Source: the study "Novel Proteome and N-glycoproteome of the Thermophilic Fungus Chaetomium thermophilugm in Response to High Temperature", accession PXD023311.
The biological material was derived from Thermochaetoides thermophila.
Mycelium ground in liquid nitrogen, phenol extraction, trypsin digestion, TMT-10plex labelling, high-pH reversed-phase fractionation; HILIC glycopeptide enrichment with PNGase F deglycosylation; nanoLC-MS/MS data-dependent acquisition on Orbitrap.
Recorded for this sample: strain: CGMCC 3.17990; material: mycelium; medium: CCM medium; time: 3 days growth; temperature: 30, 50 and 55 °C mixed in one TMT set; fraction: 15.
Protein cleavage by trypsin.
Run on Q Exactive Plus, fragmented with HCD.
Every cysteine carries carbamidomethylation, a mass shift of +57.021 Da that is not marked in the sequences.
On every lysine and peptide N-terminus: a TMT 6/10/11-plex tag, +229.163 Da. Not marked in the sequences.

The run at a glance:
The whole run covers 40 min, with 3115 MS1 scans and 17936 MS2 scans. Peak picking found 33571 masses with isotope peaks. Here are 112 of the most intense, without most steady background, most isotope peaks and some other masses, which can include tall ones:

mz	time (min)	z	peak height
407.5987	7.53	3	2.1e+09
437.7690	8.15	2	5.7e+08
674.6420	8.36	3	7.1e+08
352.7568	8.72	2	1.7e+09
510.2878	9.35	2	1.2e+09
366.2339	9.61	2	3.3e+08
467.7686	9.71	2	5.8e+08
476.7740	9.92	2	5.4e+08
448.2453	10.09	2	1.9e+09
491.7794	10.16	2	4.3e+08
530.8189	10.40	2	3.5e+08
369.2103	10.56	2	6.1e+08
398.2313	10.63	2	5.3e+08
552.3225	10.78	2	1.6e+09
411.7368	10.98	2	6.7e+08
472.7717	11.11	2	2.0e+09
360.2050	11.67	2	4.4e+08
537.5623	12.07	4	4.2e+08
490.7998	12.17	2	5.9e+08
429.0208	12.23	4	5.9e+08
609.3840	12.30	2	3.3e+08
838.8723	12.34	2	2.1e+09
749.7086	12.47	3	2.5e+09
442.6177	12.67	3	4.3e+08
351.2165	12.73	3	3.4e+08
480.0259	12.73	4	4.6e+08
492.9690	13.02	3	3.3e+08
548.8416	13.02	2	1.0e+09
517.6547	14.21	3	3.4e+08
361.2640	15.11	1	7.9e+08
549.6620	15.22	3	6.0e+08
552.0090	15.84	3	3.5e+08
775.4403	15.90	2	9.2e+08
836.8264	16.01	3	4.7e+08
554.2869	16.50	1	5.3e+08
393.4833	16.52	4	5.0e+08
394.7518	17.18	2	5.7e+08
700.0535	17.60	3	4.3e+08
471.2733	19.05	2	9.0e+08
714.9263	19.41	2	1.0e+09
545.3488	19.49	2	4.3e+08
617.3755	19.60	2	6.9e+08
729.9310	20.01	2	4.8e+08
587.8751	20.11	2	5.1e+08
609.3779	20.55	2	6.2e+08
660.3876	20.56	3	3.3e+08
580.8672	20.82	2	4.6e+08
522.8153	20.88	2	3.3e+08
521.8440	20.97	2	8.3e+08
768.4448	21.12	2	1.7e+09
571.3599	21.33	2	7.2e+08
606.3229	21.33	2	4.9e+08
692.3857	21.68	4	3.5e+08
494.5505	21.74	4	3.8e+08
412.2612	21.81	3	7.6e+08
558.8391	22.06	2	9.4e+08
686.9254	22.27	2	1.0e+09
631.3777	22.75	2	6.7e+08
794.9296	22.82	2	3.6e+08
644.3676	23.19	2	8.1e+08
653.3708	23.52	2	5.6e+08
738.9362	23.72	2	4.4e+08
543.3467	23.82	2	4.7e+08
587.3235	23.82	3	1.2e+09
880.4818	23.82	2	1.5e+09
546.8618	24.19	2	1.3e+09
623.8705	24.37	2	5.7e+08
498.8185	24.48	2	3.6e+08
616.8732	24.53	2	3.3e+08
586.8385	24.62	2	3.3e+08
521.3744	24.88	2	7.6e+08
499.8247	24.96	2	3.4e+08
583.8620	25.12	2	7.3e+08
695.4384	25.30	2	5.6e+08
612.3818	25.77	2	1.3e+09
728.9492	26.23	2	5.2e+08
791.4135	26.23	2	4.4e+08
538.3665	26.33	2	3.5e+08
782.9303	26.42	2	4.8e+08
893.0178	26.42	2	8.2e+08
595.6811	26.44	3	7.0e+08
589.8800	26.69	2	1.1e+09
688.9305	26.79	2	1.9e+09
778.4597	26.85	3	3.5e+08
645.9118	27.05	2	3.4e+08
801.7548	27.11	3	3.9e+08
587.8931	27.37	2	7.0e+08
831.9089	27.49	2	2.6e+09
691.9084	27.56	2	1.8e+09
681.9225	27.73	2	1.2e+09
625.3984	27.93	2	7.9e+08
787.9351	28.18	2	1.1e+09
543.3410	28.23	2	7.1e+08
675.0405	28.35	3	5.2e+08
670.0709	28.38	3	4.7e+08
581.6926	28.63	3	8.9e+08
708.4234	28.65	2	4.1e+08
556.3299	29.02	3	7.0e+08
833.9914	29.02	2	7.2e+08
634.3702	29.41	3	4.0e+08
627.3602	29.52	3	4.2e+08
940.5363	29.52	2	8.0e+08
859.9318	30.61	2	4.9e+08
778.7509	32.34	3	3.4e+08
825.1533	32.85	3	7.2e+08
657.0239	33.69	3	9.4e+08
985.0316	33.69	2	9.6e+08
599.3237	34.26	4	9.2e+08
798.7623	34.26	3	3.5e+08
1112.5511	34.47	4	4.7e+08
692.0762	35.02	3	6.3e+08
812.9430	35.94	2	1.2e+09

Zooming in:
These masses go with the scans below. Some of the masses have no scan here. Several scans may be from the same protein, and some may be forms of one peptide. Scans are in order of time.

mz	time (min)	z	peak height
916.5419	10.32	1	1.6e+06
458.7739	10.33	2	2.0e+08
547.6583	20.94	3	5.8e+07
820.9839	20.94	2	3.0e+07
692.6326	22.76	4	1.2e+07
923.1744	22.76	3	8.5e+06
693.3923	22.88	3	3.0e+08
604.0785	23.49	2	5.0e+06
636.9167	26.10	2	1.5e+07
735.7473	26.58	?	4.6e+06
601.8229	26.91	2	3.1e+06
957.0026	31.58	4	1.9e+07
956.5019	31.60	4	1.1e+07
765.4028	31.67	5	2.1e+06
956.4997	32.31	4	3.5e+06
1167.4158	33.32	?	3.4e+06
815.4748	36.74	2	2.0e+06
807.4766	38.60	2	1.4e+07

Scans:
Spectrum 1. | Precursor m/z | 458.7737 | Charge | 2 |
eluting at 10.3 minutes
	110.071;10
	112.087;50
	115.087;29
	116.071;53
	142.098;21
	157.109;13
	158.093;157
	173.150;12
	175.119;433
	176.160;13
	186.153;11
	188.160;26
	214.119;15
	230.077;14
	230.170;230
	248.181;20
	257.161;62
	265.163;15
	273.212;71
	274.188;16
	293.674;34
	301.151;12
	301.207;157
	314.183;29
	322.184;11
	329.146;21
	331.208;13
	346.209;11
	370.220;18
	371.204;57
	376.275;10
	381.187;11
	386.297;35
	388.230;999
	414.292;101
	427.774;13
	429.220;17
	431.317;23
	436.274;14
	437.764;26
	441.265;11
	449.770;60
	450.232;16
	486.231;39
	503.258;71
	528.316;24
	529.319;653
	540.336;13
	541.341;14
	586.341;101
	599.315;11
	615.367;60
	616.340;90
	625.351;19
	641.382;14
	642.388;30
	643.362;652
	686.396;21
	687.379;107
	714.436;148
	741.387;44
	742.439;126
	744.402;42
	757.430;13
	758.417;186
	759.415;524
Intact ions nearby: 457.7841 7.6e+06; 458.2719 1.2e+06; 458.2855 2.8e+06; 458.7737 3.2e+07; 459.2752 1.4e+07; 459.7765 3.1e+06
Candidate: AIDGGVR
Posterior probability: 99%
Also possible: n/a
Source protein: 3-isopropylmalate dehydrogenase (CTHT_0023800, G0S522, Chaetomium thermophilum)
Ions assigned: y1 175.12, y2 274.19, y3 331.21, y4 388.23, y5 503.26, y6 616.34, b1 301.21, b2 414.29, b3 529.32, b4 586.34, b5 643.36, y1-H2O 157.11, y1-NH3 158.09, y2-NH3 257.16, y3-NH3 314.18, y4-H2O 370.22, y4-NH3 371.20, y5-NH3 486.23, y6-NH3 599.32, b5-H2O 625.35, a1 273.21, a2 386.30, a5 615.37, parent-H2O(2+) 449.77, internal GGV 214.12, internal DGG 230.08, internal DGGV 329.15, imm R-NH3 112.09, whole tag 230.17

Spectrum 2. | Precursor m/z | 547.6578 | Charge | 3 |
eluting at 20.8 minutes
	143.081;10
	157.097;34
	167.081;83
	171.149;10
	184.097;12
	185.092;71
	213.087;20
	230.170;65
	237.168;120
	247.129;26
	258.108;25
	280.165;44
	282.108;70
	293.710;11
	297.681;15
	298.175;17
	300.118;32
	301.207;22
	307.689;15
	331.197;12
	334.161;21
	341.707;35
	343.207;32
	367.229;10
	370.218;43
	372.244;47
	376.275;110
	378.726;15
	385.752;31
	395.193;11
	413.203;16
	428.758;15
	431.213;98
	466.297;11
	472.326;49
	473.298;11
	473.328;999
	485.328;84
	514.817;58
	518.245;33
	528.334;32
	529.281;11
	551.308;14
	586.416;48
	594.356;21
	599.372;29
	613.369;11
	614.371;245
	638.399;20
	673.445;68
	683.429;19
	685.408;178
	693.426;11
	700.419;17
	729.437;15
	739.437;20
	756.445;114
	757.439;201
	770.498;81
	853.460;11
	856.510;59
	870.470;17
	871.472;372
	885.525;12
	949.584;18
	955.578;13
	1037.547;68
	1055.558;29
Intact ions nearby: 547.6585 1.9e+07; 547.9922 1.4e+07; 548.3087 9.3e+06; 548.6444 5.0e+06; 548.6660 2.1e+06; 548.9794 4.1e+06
Candidate: AALEAADPSLPK
Posterior probability: 99%
Also possible: n/a
Source protein: Diphosphomevalonate decarboxylase (CTHT_0020910, G0S3G3, Chaetomium thermophilum)
Ions assigned: y1 376.28, y2 473.33, y2(2+) 237.17, y3 586.42, y3(2+) 293.71, y4 673.45, y5 770.50, y5(2+) 385.75, y6 885.53, b1 301.21, b2 372.24, b3 485.33, b4 614.37, b5 685.41, b6 756.45, b7 871.47, b9 1055.56, b7-H2O 853.46, b9-H2O 1037.55, internal AA 143.08, internal PS-CO 157.10, internal PS-H2O 167.08, internal PS 185.09, internal DP 213.09, internal AAD 258.11, internal PSL-H2O 280.17, internal DPS-H2O 282.11, internal PSL 298.18, internal DPS 300.12, internal DPSL 413.20, whole tag 230.17

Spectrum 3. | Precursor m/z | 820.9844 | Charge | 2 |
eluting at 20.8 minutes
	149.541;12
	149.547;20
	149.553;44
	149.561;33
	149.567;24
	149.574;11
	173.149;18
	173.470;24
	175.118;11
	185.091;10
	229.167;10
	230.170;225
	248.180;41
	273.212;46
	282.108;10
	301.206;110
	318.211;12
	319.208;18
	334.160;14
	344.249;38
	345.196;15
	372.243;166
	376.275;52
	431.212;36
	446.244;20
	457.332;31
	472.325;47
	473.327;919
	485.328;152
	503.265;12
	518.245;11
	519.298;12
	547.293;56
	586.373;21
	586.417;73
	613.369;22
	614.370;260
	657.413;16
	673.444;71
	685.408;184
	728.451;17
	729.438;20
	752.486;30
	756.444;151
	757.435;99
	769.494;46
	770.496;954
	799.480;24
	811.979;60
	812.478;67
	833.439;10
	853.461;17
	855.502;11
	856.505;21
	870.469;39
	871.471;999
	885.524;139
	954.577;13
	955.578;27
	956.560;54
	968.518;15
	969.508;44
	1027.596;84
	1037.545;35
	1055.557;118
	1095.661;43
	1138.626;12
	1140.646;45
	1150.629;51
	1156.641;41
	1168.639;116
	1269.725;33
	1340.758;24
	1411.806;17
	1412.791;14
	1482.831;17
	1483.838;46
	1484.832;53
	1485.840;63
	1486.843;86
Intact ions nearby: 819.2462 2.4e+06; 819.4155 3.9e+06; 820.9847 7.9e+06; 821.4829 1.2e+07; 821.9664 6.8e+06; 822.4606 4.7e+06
Same neutral mass as scan 2, at another charge and at about the same time. The peaks in common include scan 2's b7, b9, y1, y2, y3, y4, y5 and y6.
Candidate: AALEAADPSLPK
Posterior probability: 99%
Also possible: n/a
Source protein: Diphosphomevalonate decarboxylase (CTHT_0020910, G0S3G3, Chaetomium thermophilum)
Ions assigned: y1 376.28, y2 473.33, y3 586.42, y4 673.44, y5 770.50, y6 885.52, y7 956.56, y8 1027.60, y9 1156.64, y10 1269.73, y11 1340.76, b1 301.21, b2 372.24, b3 485.33, b4 614.37, b5 685.41, b6 756.44, b7 871.47, b8 968.52, b9 1055.56, b10 1168.64, y5-H2O 752.49, y9-H2O 1138.63, b7-H2O 853.46, b9-H2O 1037.55, b10-H2O 1150.63, a1 273.21, a2 344.25, a3 457.33, a4 586.37, a5 657.41, a6 728.45, a10 1140.65, parent-H2O(2+) 811.98, parent-NH3(2+) 812.48, internal PS 185.09, whole tag 230.17

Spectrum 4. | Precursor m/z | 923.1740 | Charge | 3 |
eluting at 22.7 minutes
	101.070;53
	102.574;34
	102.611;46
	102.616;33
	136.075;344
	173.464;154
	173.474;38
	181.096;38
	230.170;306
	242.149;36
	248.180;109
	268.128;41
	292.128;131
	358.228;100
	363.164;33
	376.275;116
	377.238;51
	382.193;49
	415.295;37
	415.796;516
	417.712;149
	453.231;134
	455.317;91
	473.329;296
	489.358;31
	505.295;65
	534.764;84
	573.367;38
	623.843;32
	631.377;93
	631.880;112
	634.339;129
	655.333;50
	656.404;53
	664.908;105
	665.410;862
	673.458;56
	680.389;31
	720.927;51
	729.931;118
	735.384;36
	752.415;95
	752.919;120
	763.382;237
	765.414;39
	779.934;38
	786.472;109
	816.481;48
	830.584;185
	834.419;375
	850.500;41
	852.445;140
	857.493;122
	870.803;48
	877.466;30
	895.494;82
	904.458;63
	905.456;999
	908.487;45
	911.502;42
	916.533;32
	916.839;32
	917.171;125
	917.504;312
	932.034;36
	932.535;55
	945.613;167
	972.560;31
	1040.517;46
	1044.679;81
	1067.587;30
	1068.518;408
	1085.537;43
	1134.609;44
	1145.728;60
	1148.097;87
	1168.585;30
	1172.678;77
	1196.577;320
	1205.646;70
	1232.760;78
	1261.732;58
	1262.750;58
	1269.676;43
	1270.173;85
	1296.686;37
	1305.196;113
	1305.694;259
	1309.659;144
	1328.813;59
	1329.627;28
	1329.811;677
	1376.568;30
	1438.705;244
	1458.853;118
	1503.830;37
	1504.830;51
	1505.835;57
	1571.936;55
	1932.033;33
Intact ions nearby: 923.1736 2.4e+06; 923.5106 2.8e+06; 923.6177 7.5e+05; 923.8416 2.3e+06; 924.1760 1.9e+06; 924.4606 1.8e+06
Candidate: QFEEAAYQLEPSTVDKPK
Posterior probability: 99%
Also possible: n/a
Source protein: Peptidyl-prolyl cis-trans isomerase (CTHT_0070070, G0SHH8, Chaetomium thermophilum)
Ions assigned: y1 376.28, y2 473.33, y3 830.58, y3(2+) 415.80, y4 945.61, y5 1044.68, y6 1145.73, y6(2+) 573.37, y7 1232.76, y8 1329.81, y8(2+) 665.41, y9 1458.85, y9(2+) 729.93, y10 1571.94, y10(2+) 786.47, y11(2+) 850.50, y12(2+) 932.03, y15(2+) 1067.59, y17(2+) 1205.65, b1 358.23, b2 505.30, b3 634.34, b4 763.38, b5 834.42, b6 905.46, b7 1068.52, b8 1196.58, b9 1309.66, b10 1438.71, b16(2+) 1148.10, y2-H2O 455.32, y8-H2O(2+) 656.40, y9-H2O(2+) 720.93, a4 735.38, a6 877.47, a7 1040.52, a8 1168.59, parent-H2O(3+) 917.17, parent-NH3(3+) 917.50, internal QL 242.15, internal YQ 292.13, internal AYQ 363.16, internal PSTVDK 857.49, imm Q 101.07, imm Y 136.08, whole tag 230.17, y12(2+)+i 932.54

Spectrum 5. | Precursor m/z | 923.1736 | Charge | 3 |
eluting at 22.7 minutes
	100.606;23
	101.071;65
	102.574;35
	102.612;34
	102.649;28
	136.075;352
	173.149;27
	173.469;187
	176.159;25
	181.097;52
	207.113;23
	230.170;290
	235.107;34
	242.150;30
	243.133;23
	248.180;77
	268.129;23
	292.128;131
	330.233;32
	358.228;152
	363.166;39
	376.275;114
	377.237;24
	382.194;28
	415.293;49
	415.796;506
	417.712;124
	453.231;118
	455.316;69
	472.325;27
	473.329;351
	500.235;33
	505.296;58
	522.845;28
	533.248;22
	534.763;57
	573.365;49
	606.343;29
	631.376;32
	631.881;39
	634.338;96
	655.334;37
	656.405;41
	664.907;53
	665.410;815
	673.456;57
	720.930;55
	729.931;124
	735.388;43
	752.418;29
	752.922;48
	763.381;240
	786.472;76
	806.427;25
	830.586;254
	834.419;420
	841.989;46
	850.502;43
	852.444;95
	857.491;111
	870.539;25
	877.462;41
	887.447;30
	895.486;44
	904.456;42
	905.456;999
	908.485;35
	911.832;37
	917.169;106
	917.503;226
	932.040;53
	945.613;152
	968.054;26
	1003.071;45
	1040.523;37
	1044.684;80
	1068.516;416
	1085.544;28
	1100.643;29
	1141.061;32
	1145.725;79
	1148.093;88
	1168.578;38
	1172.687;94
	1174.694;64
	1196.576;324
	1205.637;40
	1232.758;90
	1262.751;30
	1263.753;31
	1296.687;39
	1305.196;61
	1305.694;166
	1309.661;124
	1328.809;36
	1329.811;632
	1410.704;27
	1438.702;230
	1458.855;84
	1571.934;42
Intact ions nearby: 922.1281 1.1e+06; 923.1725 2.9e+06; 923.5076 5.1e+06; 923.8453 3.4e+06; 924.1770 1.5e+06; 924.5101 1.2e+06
The same precursor as scan 4 and at about the same time. Shared peaks include scan 4's y8(2+), y9, y9(2+), y10, y10(2+), y11(2+), y12(2+) and y17(2+).
Candidate: QFEEAAYQLEPSTVDKPK
Posterior probability: 99%
Also possible: n/a
Source protein: Peptidyl-prolyl cis-trans isomerase (CTHT_0070070, G0SHH8, Chaetomium thermophilum)
Ions assigned: y1 376.28, y2 473.33, y3 830.59, y3(2+) 415.80, y4 945.61, y5 1044.68, y5(2+) 522.85, y6 1145.73, y6(2+) 573.37, y7 1232.76, y8 1329.81, y8(2+) 665.41, y9 1458.86, y9(2+) 729.93, y10 1571.93, y10(2+) 786.47, y11(2+) 850.50, y12(2+) 932.04, y14(2+) 1003.07, y17(2+) 1205.64, b1 358.23, b2 505.30, b3 634.34, b4 763.38, b5 834.42, b6 905.46, b7 1068.52, b8 1196.58, b9 1309.66, b10 1438.70, b16(2+) 1148.09, y2-H2O 455.32, y8-H2O(2+) 656.41, y9-H2O(2+) 720.93, y11-NH3(2+) 841.99, b6-H2O 887.45, a1 330.23, a3 606.34, a4 735.39, a5 806.43, a6 877.46, a7 1040.52, a8 1168.58, a10 1410.70, parent-H2O(3+) 917.17, parent-NH3(3+) 917.50, internal AY-CO 207.11, internal AY 235.11, internal QL 242.15, internal LE 243.13, internal YQ 292.13, internal AYQ 363.17, internal PSTVD 500.24, internal PSTVDK 857.49, imm Q 101.07, imm Y 136.08, whole tag 230.17

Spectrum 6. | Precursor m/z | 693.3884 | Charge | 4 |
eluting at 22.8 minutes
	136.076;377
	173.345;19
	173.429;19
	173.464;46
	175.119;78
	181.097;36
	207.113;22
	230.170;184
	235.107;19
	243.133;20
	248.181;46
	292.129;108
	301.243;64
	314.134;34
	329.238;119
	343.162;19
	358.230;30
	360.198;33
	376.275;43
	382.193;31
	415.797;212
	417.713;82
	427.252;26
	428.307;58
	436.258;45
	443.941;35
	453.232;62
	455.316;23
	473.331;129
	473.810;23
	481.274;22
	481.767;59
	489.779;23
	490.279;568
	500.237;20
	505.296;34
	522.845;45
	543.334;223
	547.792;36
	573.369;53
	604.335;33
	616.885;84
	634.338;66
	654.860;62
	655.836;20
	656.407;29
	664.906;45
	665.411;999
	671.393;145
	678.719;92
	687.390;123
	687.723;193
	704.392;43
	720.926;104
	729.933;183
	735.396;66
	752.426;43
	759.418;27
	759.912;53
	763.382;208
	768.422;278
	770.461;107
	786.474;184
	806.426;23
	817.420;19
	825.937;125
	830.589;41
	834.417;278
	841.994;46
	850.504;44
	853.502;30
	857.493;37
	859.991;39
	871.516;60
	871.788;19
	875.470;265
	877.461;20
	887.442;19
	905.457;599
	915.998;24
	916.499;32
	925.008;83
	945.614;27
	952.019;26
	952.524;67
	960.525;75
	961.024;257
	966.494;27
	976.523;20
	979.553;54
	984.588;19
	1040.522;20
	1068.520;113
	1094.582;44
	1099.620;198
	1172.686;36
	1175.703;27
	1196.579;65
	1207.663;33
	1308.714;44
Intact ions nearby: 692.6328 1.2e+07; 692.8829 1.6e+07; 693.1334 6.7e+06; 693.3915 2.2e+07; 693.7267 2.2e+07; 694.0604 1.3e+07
Candidate: QFEEAAYQLEPSTVDKPK with an M+3 precursor
Posterior probability: 99%
Also possible: n/a
Source protein: Peptidyl-prolyl cis-trans isomerase (CTHT_0070070, G0SHH8, Chaetomium thermophilum)
Ions assigned: y1 376.28, y2 473.33, y3 830.59, y3(2+) 415.80, y4 945.61, y5(2+) 522.85, y6(2+) 573.37, y7(2+) 616.89, y8(2+) 665.41, y8(3+) 443.94, y9(2+) 729.93, y10(2+) 786.47, y11(2+) 850.50, b1 358.23, b2 505.30, b3 634.34, b4 763.38, b5 834.42, b6 905.46, b7 1068.52, b8 1196.58, y2-H2O 455.32, y8-H2O(2+) 656.41, y9-H2O(2+) 720.93, y11-NH3(2+) 841.99, b6-H2O 887.44, a5 806.43, a6 877.46, a7 1040.52, internal AY-CO 207.11, internal AY 235.11, internal LE 243.13, internal YQ 292.13, internal EPS 314.13, internal PSTVD 500.24, internal PSTVDK 857.49, imm Y 136.08, whole tag 230.17

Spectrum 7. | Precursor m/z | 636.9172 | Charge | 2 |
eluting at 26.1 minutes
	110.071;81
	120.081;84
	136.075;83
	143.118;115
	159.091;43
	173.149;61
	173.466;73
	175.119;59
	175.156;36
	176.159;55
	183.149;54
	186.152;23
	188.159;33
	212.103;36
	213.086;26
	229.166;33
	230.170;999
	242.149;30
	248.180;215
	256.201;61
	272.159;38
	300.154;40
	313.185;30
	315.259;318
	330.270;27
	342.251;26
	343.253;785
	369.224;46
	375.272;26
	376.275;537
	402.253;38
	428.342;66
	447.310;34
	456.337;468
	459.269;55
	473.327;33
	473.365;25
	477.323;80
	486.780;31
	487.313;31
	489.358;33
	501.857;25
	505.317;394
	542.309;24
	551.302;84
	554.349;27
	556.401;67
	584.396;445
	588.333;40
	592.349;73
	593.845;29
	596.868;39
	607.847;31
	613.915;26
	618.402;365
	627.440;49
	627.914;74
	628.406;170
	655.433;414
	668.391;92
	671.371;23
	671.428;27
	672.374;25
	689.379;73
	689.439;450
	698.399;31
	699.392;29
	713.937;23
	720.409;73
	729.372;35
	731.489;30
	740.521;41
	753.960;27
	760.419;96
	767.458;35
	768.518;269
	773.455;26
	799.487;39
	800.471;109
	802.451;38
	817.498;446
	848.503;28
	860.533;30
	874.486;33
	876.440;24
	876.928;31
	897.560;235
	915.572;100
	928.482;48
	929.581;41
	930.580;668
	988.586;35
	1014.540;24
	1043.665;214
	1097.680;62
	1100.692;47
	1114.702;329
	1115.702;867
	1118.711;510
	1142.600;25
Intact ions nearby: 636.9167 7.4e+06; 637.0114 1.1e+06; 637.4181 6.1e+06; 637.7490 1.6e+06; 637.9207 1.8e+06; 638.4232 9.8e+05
Candidate: LLQAIEK
Posterior probability: 99%
Also possible: n/a
Source protein: Peptidyl-prolyl cis-trans isomerase (CTHT_0070070, G0SHH8, Chaetomium thermophilum)
Ions assigned: y1 376.28, y2 505.32, y3 618.40, y4 689.44, y5 817.50, y6 930.58, b1 343.25, b2 456.34, b3 584.40, b4 655.43, b5 768.52, b6 897.56, y4-H2O 671.43, y5-H2O 799.49, y5-NH3 800.47, a1 315.26, a2 428.34, a3 556.40, a4 627.44, a5 740.52, parent-H2O(2+) 627.91, parent-NH3(2+) 628.41, internal LQ 242.15, internal LQA 313.19, whole tag 230.17

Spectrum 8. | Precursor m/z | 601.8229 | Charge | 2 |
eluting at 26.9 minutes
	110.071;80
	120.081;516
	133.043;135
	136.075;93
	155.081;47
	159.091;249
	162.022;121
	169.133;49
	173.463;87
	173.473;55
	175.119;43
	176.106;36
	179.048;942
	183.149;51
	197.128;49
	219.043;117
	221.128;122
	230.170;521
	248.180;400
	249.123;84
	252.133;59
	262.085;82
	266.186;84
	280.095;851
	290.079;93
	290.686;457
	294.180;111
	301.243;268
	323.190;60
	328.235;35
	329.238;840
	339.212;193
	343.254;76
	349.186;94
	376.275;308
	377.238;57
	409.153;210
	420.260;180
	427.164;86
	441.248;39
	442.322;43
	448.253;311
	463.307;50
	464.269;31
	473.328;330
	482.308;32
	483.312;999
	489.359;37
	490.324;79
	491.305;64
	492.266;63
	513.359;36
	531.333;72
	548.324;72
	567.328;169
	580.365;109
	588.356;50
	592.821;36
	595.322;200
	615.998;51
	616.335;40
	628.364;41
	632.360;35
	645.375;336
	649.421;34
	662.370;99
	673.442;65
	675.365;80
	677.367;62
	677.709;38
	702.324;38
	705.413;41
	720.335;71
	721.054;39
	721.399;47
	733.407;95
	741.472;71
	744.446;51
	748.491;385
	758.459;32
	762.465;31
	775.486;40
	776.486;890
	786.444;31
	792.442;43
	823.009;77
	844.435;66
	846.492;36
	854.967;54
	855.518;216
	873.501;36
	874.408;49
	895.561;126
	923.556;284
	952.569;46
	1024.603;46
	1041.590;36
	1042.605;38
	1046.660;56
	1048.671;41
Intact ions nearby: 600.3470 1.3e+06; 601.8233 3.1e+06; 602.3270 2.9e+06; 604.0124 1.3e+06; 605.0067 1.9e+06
Candidate: VPGPPVFTC
Posterior probability: 99%
Also possible: n/a
Source protein: lytic cellulose monooxygenase (C4-dehydrogenating) (CTHT_0068920, G0SH69, Chaetomium thermophilum)
Ions assigned: y1 179.05, y2 280.10, y3 427.16, y6 720.34, y8 874.41, b1 329.24, b3 483.31, b4 580.37, b6 776.49, b7 923.56, b8 1024.60, y2-H2O 262.09, y3-H2O 409.15, y6-H2O 702.32, a1 301.24, a6 748.49, a7 895.56, parent-H2O(2+) 592.82, internal PG 155.08, internal PV-CO 169.13, internal PV 197.13, internal FT-CO 221.13, internal FT 249.12, internal PGP 252.13, internal PPV 294.18, internal PGPP 349.19, internal PPVF 441.25, internal PGPPV 448.25, internal PGPPVF 595.32, imm F 120.08, imm C(cam) 133.04, whole tag 230.17

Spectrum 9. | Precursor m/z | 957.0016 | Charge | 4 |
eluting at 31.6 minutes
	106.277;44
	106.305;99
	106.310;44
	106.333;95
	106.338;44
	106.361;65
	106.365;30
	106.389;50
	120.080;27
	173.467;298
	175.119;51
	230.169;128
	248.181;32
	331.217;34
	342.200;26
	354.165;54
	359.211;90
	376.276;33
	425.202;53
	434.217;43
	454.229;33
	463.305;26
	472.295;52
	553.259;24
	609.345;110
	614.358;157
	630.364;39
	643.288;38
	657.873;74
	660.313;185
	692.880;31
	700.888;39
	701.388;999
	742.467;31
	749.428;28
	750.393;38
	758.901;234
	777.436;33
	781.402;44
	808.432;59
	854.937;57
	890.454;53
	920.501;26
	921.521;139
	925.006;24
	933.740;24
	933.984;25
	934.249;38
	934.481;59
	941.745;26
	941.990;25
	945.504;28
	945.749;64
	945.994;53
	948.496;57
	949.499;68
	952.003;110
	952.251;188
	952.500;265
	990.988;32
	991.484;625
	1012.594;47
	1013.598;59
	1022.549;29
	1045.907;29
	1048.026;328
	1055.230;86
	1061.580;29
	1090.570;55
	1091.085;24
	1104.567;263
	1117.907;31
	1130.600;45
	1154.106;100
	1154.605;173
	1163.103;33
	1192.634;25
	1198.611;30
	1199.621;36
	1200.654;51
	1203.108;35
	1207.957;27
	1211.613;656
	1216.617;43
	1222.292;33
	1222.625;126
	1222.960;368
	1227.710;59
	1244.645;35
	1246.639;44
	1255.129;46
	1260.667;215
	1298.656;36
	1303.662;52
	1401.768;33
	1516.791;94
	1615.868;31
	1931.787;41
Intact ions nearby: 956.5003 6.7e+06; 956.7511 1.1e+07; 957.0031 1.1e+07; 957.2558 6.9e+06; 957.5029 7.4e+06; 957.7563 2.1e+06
Candidate: ELGTFGNLRPCSFASDLLVN[+0.9840]SSPLKPEVCR with an M+2 precursor
Posterior probability: 90%
Also possible: n/a
Source protein: 3-isopropylmalate dehydrogenase (CTHT_0023800, G0S522, Chaetomium thermophilum)
Ions assigned: y1 175.12, y3 434.22, y5 660.31, y8 1227.71, y8(2+) 614.36, y10 1401.77, y10(2+) 701.39, y11 1516.79, y11(2+) 758.90, y12 1615.87, y12(2+) 808.43, y14(2+) 921.52, y16(2+) 1022.55, y21(2+) 1303.66, y28(3+) 1117.91, b1 359.21, b2 472.30, b4 630.36, b5 777.44, b7 948.50, b8 1061.58, b9(2+) 609.35, b10(2+) 657.87, b12(2+) 781.40, b13(2+) 854.94, b14(2+) 890.45, b16(2+) 991.48, b17(2+) 1048.03, b18(2+) 1104.57, b19(2+) 1154.11, b20(2+) 1211.61, b21(2+) 1255.13, b22(2+) 1298.66, b25(3+) 1055.23, b27(3+) 1130.60, y5-NH3 643.29, y10-NH3(2+) 692.88, y11-NH3(2+) 750.39, b9-NH3 1200.65, b20-NH3(2+) 1203.11, a1 331.22, a7 920.50, parent-H2O(4+) 952.00, parent-NH3(4+) 952.25, internal DLL 342.20, imm F 120.08, whole tag 230.17, b7+i 949.50, parent-NH3(4+)+i 952.50, b19(2+)+i 1154.61

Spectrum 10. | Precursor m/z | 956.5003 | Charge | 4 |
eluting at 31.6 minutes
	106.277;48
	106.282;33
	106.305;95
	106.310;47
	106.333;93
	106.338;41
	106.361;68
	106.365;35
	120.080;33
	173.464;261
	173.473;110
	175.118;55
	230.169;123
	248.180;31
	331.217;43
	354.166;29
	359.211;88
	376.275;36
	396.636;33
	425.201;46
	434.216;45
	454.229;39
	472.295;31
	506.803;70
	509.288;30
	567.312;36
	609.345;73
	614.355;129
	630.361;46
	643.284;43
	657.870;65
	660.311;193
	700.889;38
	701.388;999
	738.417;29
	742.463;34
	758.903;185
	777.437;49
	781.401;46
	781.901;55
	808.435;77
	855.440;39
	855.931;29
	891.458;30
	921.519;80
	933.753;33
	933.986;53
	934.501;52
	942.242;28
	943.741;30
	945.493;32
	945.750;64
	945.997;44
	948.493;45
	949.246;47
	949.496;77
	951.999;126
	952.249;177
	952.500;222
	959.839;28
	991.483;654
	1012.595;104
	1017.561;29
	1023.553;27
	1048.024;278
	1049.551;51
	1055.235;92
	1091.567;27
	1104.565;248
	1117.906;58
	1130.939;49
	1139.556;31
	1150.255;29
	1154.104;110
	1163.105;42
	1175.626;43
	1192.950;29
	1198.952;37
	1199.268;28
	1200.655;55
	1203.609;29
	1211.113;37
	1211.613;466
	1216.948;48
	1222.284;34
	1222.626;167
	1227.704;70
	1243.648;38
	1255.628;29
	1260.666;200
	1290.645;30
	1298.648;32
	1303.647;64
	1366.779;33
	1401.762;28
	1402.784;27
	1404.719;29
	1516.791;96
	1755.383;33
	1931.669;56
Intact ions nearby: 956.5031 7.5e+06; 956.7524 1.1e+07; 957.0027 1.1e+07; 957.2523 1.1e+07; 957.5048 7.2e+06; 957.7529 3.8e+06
Candidate: ELGTFGNLRPCSFASDLLVN[+0.9840]SSPLKPEVCR
Posterior probability: 99%
Also possible: n/a
Source protein: 3-isopropylmalate dehydrogenase (CTHT_0023800, G0S522, Chaetomium thermophilum)
Ions assigned: y1 175.12, y3 434.22, y5 660.31, y6 1017.56, y6(2+) 509.29, y8 1227.70, y8(2+) 614.36, y10 1401.76, y10(2+) 701.39, y11 1516.79, y11(2+) 758.90, y12(2+) 808.44, y14(2+) 921.52, y21(2+) 1303.65, y28(3+) 1117.91, b1 359.21, b2 472.30, b4 630.36, b5 777.44, b7 948.49, b9(2+) 609.35, b10(2+) 657.87, b12(2+) 781.40, b16(2+) 991.48, b17(2+) 1048.02, b18(2+) 1104.57, b19(2+) 1154.10, b20(2+) 1211.61, b22(2+) 1298.65, b25(3+) 1055.24, y5-NH3 643.28, y17-NH3(2+) 1049.55, b9-NH3 1200.66, a1 331.22, parent-H2O(4+) 952.00, parent-NH3(4+) 952.25, imm F 120.08, whole tag 230.17, b12(2+)+i 781.90, parent-NH3(4+)+i 952.50

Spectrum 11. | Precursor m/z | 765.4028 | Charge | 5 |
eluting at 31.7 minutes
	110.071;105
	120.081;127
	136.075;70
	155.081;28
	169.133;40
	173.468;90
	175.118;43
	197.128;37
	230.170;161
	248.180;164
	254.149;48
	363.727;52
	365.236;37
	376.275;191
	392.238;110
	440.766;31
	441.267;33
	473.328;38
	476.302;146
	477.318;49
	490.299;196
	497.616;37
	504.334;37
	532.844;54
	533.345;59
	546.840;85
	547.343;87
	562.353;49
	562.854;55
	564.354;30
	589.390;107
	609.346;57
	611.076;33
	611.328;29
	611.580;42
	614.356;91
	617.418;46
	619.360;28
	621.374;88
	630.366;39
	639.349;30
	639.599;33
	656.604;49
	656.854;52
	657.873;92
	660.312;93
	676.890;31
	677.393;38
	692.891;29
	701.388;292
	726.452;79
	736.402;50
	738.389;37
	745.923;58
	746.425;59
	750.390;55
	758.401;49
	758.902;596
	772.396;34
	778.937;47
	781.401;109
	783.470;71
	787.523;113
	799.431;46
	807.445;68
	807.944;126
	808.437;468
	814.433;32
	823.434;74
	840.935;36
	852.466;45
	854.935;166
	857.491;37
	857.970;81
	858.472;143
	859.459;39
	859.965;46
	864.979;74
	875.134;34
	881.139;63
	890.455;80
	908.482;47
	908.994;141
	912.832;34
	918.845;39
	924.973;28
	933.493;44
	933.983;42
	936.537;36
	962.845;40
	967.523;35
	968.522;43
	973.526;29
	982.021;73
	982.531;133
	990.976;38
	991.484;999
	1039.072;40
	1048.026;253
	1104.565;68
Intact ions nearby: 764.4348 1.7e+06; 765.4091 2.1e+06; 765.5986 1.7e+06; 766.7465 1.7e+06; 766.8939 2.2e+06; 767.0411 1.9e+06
The same neutral mass as scan 10, in a different charge state and at about the same time. Recurring here: scan 10's b17(2+), b18(2+), y1, y5, y8(2+), y10(2+), y11(2+) and y12(2+).
Candidate: ELGTFGNLRPCSFASDLLVN[+0.9840]SSPLKPEVCR
Posterior probability: 90%
Also possible: n/a
Source protein: 3-isopropylmalate dehydrogenase (CTHT_0023800, G0S522, Chaetomium thermophilum)
Ions assigned: y1 175.12, y5 660.31, y8(2+) 614.36, y10(2+) 701.39, y11(2+) 758.90, y12(2+) 808.44, y13(2+) 864.98, b4 630.37, b9(2+) 609.35, b10(2+) 657.87, b12(2+) 781.40, b13(2+) 854.94, b14(2+) 890.46, b16(2+) 991.48, b17(2+) 1048.03, b18(2+) 1104.57, y11-NH3(2+) 750.39, y12-H2O(2+) 799.43, b12-H2O(2+) 772.40, b15-H2O(2+) 924.97, internal DLLV 441.27, imm F 120.08, whole tag 230.17

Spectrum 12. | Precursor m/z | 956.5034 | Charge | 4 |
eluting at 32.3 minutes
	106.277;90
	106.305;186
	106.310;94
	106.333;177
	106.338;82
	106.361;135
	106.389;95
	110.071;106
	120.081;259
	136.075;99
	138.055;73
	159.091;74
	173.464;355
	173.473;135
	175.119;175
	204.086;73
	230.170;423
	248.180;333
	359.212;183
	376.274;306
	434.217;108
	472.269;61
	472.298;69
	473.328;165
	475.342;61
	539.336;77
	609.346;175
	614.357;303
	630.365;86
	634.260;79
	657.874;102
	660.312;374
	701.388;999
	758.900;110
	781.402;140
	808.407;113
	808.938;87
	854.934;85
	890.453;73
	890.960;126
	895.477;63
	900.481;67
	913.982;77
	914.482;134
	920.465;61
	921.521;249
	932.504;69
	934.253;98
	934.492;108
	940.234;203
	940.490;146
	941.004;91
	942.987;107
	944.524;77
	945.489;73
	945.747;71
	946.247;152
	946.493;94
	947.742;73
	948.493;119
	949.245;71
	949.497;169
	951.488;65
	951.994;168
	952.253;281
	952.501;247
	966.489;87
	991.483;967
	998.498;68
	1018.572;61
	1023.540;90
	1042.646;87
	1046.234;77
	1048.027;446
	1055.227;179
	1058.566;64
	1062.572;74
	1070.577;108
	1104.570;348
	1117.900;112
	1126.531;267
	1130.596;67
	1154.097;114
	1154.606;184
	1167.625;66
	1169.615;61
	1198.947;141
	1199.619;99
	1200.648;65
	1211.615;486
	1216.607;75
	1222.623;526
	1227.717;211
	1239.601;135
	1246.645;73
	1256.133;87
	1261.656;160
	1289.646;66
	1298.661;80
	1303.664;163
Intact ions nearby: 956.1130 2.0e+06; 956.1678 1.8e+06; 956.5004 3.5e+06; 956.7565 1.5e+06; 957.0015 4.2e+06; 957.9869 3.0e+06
Same neutral mass as scan 11, in a different charge state. Recurring here: scan 11's b16(2+), b17(2+), b18(2+), y1, y5, y8(2+), y10(2+) and y11(2+).
Candidate: ELGTFGNLRPCSFASDLLVN[+0.9840]SSPLKPEVCR
Posterior probability: 99%
Also possible: n/a
Source protein: 3-isopropylmalate dehydrogenase (CTHT_0023800, G0S522, Chaetomium thermophilum)
Ions assigned: y1 175.12, y3 434.22, y5 660.31, y8 1227.72, y8(2+) 614.36, y10(2+) 701.39, y11(2+) 758.90, y14(2+) 921.52, y21(2+) 1303.66, y28(3+) 1117.90, b1 359.21, b2 472.30, b4 630.37, b7 948.49, b9(2+) 609.35, b10(2+) 657.87, b12(2+) 781.40, b13(2+) 854.93, b14(2+) 890.45, b16(2+) 991.48, b17(2+) 1048.03, b18(2+) 1104.57, b19(2+) 1154.10, b20(2+) 1211.62, b22(2+) 1298.66, b25(3+) 1055.23, b27(3+) 1130.60, b9-NH3 1200.65, b22-H2O(2+) 1289.65, parent-H2O(4+) 951.99, parent-NH3(4+) 952.25, imm F 120.08, whole tag 230.17, b14(2+)+i 890.96, parent-NH3(4+)+i 952.50, b19(2+)+i 1154.61

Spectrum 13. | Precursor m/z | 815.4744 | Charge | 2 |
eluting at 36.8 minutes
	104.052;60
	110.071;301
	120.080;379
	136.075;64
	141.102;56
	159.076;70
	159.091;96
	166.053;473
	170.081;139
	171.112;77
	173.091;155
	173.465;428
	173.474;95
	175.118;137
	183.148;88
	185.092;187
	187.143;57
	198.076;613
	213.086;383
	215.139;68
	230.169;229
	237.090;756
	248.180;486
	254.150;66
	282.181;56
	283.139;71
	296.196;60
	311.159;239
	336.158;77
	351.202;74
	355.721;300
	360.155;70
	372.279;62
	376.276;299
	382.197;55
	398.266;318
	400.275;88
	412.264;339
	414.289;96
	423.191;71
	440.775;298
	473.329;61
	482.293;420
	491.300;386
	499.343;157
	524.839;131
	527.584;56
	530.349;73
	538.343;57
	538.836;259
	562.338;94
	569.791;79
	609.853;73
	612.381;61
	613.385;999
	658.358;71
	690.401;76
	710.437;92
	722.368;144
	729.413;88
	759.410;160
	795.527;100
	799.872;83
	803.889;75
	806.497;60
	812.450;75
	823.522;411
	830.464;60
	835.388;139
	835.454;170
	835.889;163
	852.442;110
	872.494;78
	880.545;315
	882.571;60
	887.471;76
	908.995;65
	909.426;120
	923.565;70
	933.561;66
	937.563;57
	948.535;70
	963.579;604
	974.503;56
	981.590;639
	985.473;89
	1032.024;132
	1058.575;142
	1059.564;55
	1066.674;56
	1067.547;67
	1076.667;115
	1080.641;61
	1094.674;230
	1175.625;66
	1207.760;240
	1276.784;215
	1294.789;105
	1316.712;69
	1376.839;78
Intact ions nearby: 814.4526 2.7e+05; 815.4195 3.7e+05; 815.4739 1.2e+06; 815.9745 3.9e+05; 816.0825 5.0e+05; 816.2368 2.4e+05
Candidate: GIVNPIGTILSVAM[+15.9949]
Posterior probability: 99%
Also possible: n/a
Source protein: 3-isopropylmalate dehydrogenase (CTHT_0023800, G0S522, Chaetomium thermophilum)
Ions assigned: y1 166.05, y2 237.09, y3 336.16, y4 423.19, b2 400.28, b3 499.34, b4 613.39, b5 710.44, b6 823.52, b7 880.55, b8 981.59, b9 1094.67, b10 1207.76, b11 1294.79, y2-CH4SO 173.09, b6-NH3 806.50, b8-H2O 963.58, b9-H2O 1076.67, b11-H2O 1276.78, b12-NH3 1376.84, a2 372.28, a6 795.53, a9 1066.67, internal PIGTI 482.29, imm M 104.05, whole tag 230.17

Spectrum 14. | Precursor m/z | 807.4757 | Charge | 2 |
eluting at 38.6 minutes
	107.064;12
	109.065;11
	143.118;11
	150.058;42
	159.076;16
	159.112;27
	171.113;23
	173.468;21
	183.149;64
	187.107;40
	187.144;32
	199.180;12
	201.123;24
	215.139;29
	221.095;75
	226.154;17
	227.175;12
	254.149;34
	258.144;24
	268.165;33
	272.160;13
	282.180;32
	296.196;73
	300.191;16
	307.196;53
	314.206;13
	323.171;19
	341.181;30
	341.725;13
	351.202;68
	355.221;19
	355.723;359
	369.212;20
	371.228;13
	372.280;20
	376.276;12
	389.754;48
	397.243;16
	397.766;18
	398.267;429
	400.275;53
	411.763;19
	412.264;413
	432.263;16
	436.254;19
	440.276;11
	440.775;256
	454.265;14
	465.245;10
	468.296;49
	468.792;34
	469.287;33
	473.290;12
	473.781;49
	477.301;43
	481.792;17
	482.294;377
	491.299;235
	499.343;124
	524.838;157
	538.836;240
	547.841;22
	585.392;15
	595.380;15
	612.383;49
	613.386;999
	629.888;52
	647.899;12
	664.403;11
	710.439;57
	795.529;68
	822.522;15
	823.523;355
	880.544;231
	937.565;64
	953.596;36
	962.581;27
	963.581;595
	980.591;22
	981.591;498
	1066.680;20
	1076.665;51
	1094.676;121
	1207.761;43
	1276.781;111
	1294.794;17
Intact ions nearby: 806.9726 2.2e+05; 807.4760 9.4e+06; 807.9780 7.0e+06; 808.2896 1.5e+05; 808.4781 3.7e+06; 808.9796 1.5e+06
Against scan 13, this peptide measures about 16.00 Da lighter. Recurring here: scan 13's b4, b5, b6, b7, b8, b9, b10 and b11. Moved by the same mass: that scan's y1 to 150.06, y2 to 221.10.
Candidate: GIVNPIGTILSVAM
Posterior probability: 99%
Also possible: n/a
Source protein: 3-isopropylmalate dehydrogenase (CTHT_0023800, G0S522, Chaetomium thermophilum)
Ions assigned: y1 150.06, y2 221.10, b2 400.28, b3 499.34, b4 613.39, b5 710.44, b6 823.52, b7 880.54, b8 981.59, b9 1094.68, b10 1207.76, b11 1294.79, b4-H2O 595.38, b8-H2O 963.58, b9-H2O 1076.67, b11-H2O 1276.78, a2 372.28, a4 585.39, a6 795.53, a8 953.60, a9 1066.68, internal IG-CO 143.12, internal GT 159.08, internal SV-CO 159.11, internal IG 171.11, internal SV 187.11, internal TI-CO 187.14, internal IL-CO 199.18, internal LS 201.12, internal TI 215.14, internal IL 227.18, internal IGT-H2O 254.15, internal SVA 258.14, internal PIG 268.17, internal IGT 272.16, internal LSV-H2O 282.18, internal ILS-H2O 296.20, internal LSV 300.19, internal ILS 314.21, internal PIGT 369.21, internal LSVA 371.23, internal PIGTI 482.29

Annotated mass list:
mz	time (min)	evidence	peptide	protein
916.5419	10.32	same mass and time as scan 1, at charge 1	AIDGGVR	3-isopropylmalate dehydrogenase (G0S522)
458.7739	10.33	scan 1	AIDGGVR	3-isopropylmalate dehydrogenase (G0S522)
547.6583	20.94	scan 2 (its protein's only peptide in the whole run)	AALEAADPSLPK	Diphosphomevalonate decarboxylase (G0S3G3) (rests on one peptide)
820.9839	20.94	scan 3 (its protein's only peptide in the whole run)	AALEAADPSLPK	Diphosphomevalonate decarboxylase (G0S3G3) (rests on one peptide)
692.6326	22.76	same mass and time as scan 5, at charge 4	QFEEAAYQLEPSTVDKPK	Peptidyl-prolyl cis-trans isomerase (G0SHH8)
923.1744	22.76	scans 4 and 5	QFEEAAYQLEPSTVDKPK	Peptidyl-prolyl cis-trans isomerase (G0SHH8)
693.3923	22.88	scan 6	QFEEAAYQLEPSTVDKPK with an M+3 precursor	Peptidyl-prolyl cis-trans isomerase (G0SHH8)
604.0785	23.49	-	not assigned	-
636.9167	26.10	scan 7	LLQAIEK	Peptidyl-prolyl cis-trans isomerase (G0SHH8)
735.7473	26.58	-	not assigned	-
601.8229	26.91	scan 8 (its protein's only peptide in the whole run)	VPGPPVFTC	lytic cellulose monooxygenase (C4-dehydrogenating) (G0SH69) (rests on one peptide)
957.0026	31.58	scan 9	ELGTFGNLRPCSFASDLLVN[+0.9840]SSPLKPEVCR with an M+2 precursor	3-isopropylmalate dehydrogenase (G0S522)
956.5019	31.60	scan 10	ELGTFGNLRPCSFASDLLVN[+0.9840]SSPLKPEVCR	3-isopropylmalate dehydrogenase (G0S522)
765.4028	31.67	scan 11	ELGTFGNLRPCSFASDLLVN[+0.9840]SSPLKPEVCR	3-isopropylmalate dehydrogenase (G0S522)
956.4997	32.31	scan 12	ELGTFGNLRPCSFASDLLVN[+0.9840]SSPLKPEVCR	3-isopropylmalate dehydrogenase (G0S522)
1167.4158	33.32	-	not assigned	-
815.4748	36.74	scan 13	GIVNPIGTILSVAM[+15.9949]	3-isopropylmalate dehydrogenase (G0S522)
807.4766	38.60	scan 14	GIVNPIGTILSVAM	3-isopropylmalate dehydrogenase (G0S522)

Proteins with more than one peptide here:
- Scans 1, 9, 10, 11, 12, 13 and 14: 3 peptides of 3-isopropylmalate dehydrogenase (CTHT_0023800, G0S522, Chaetomium thermophilum). These scans cover residues 887-916, 1087-1100 and 1122-1128 of its 1155 residues.
- Scans 4, 5, 6 and 7: 2 peptides of Peptidyl-prolyl cis-trans isomerase (CTHT_0070070, G0SHH8, Chaetomium thermophilum). These scans cover residues 53-59 and 95-112 of its 131 residues.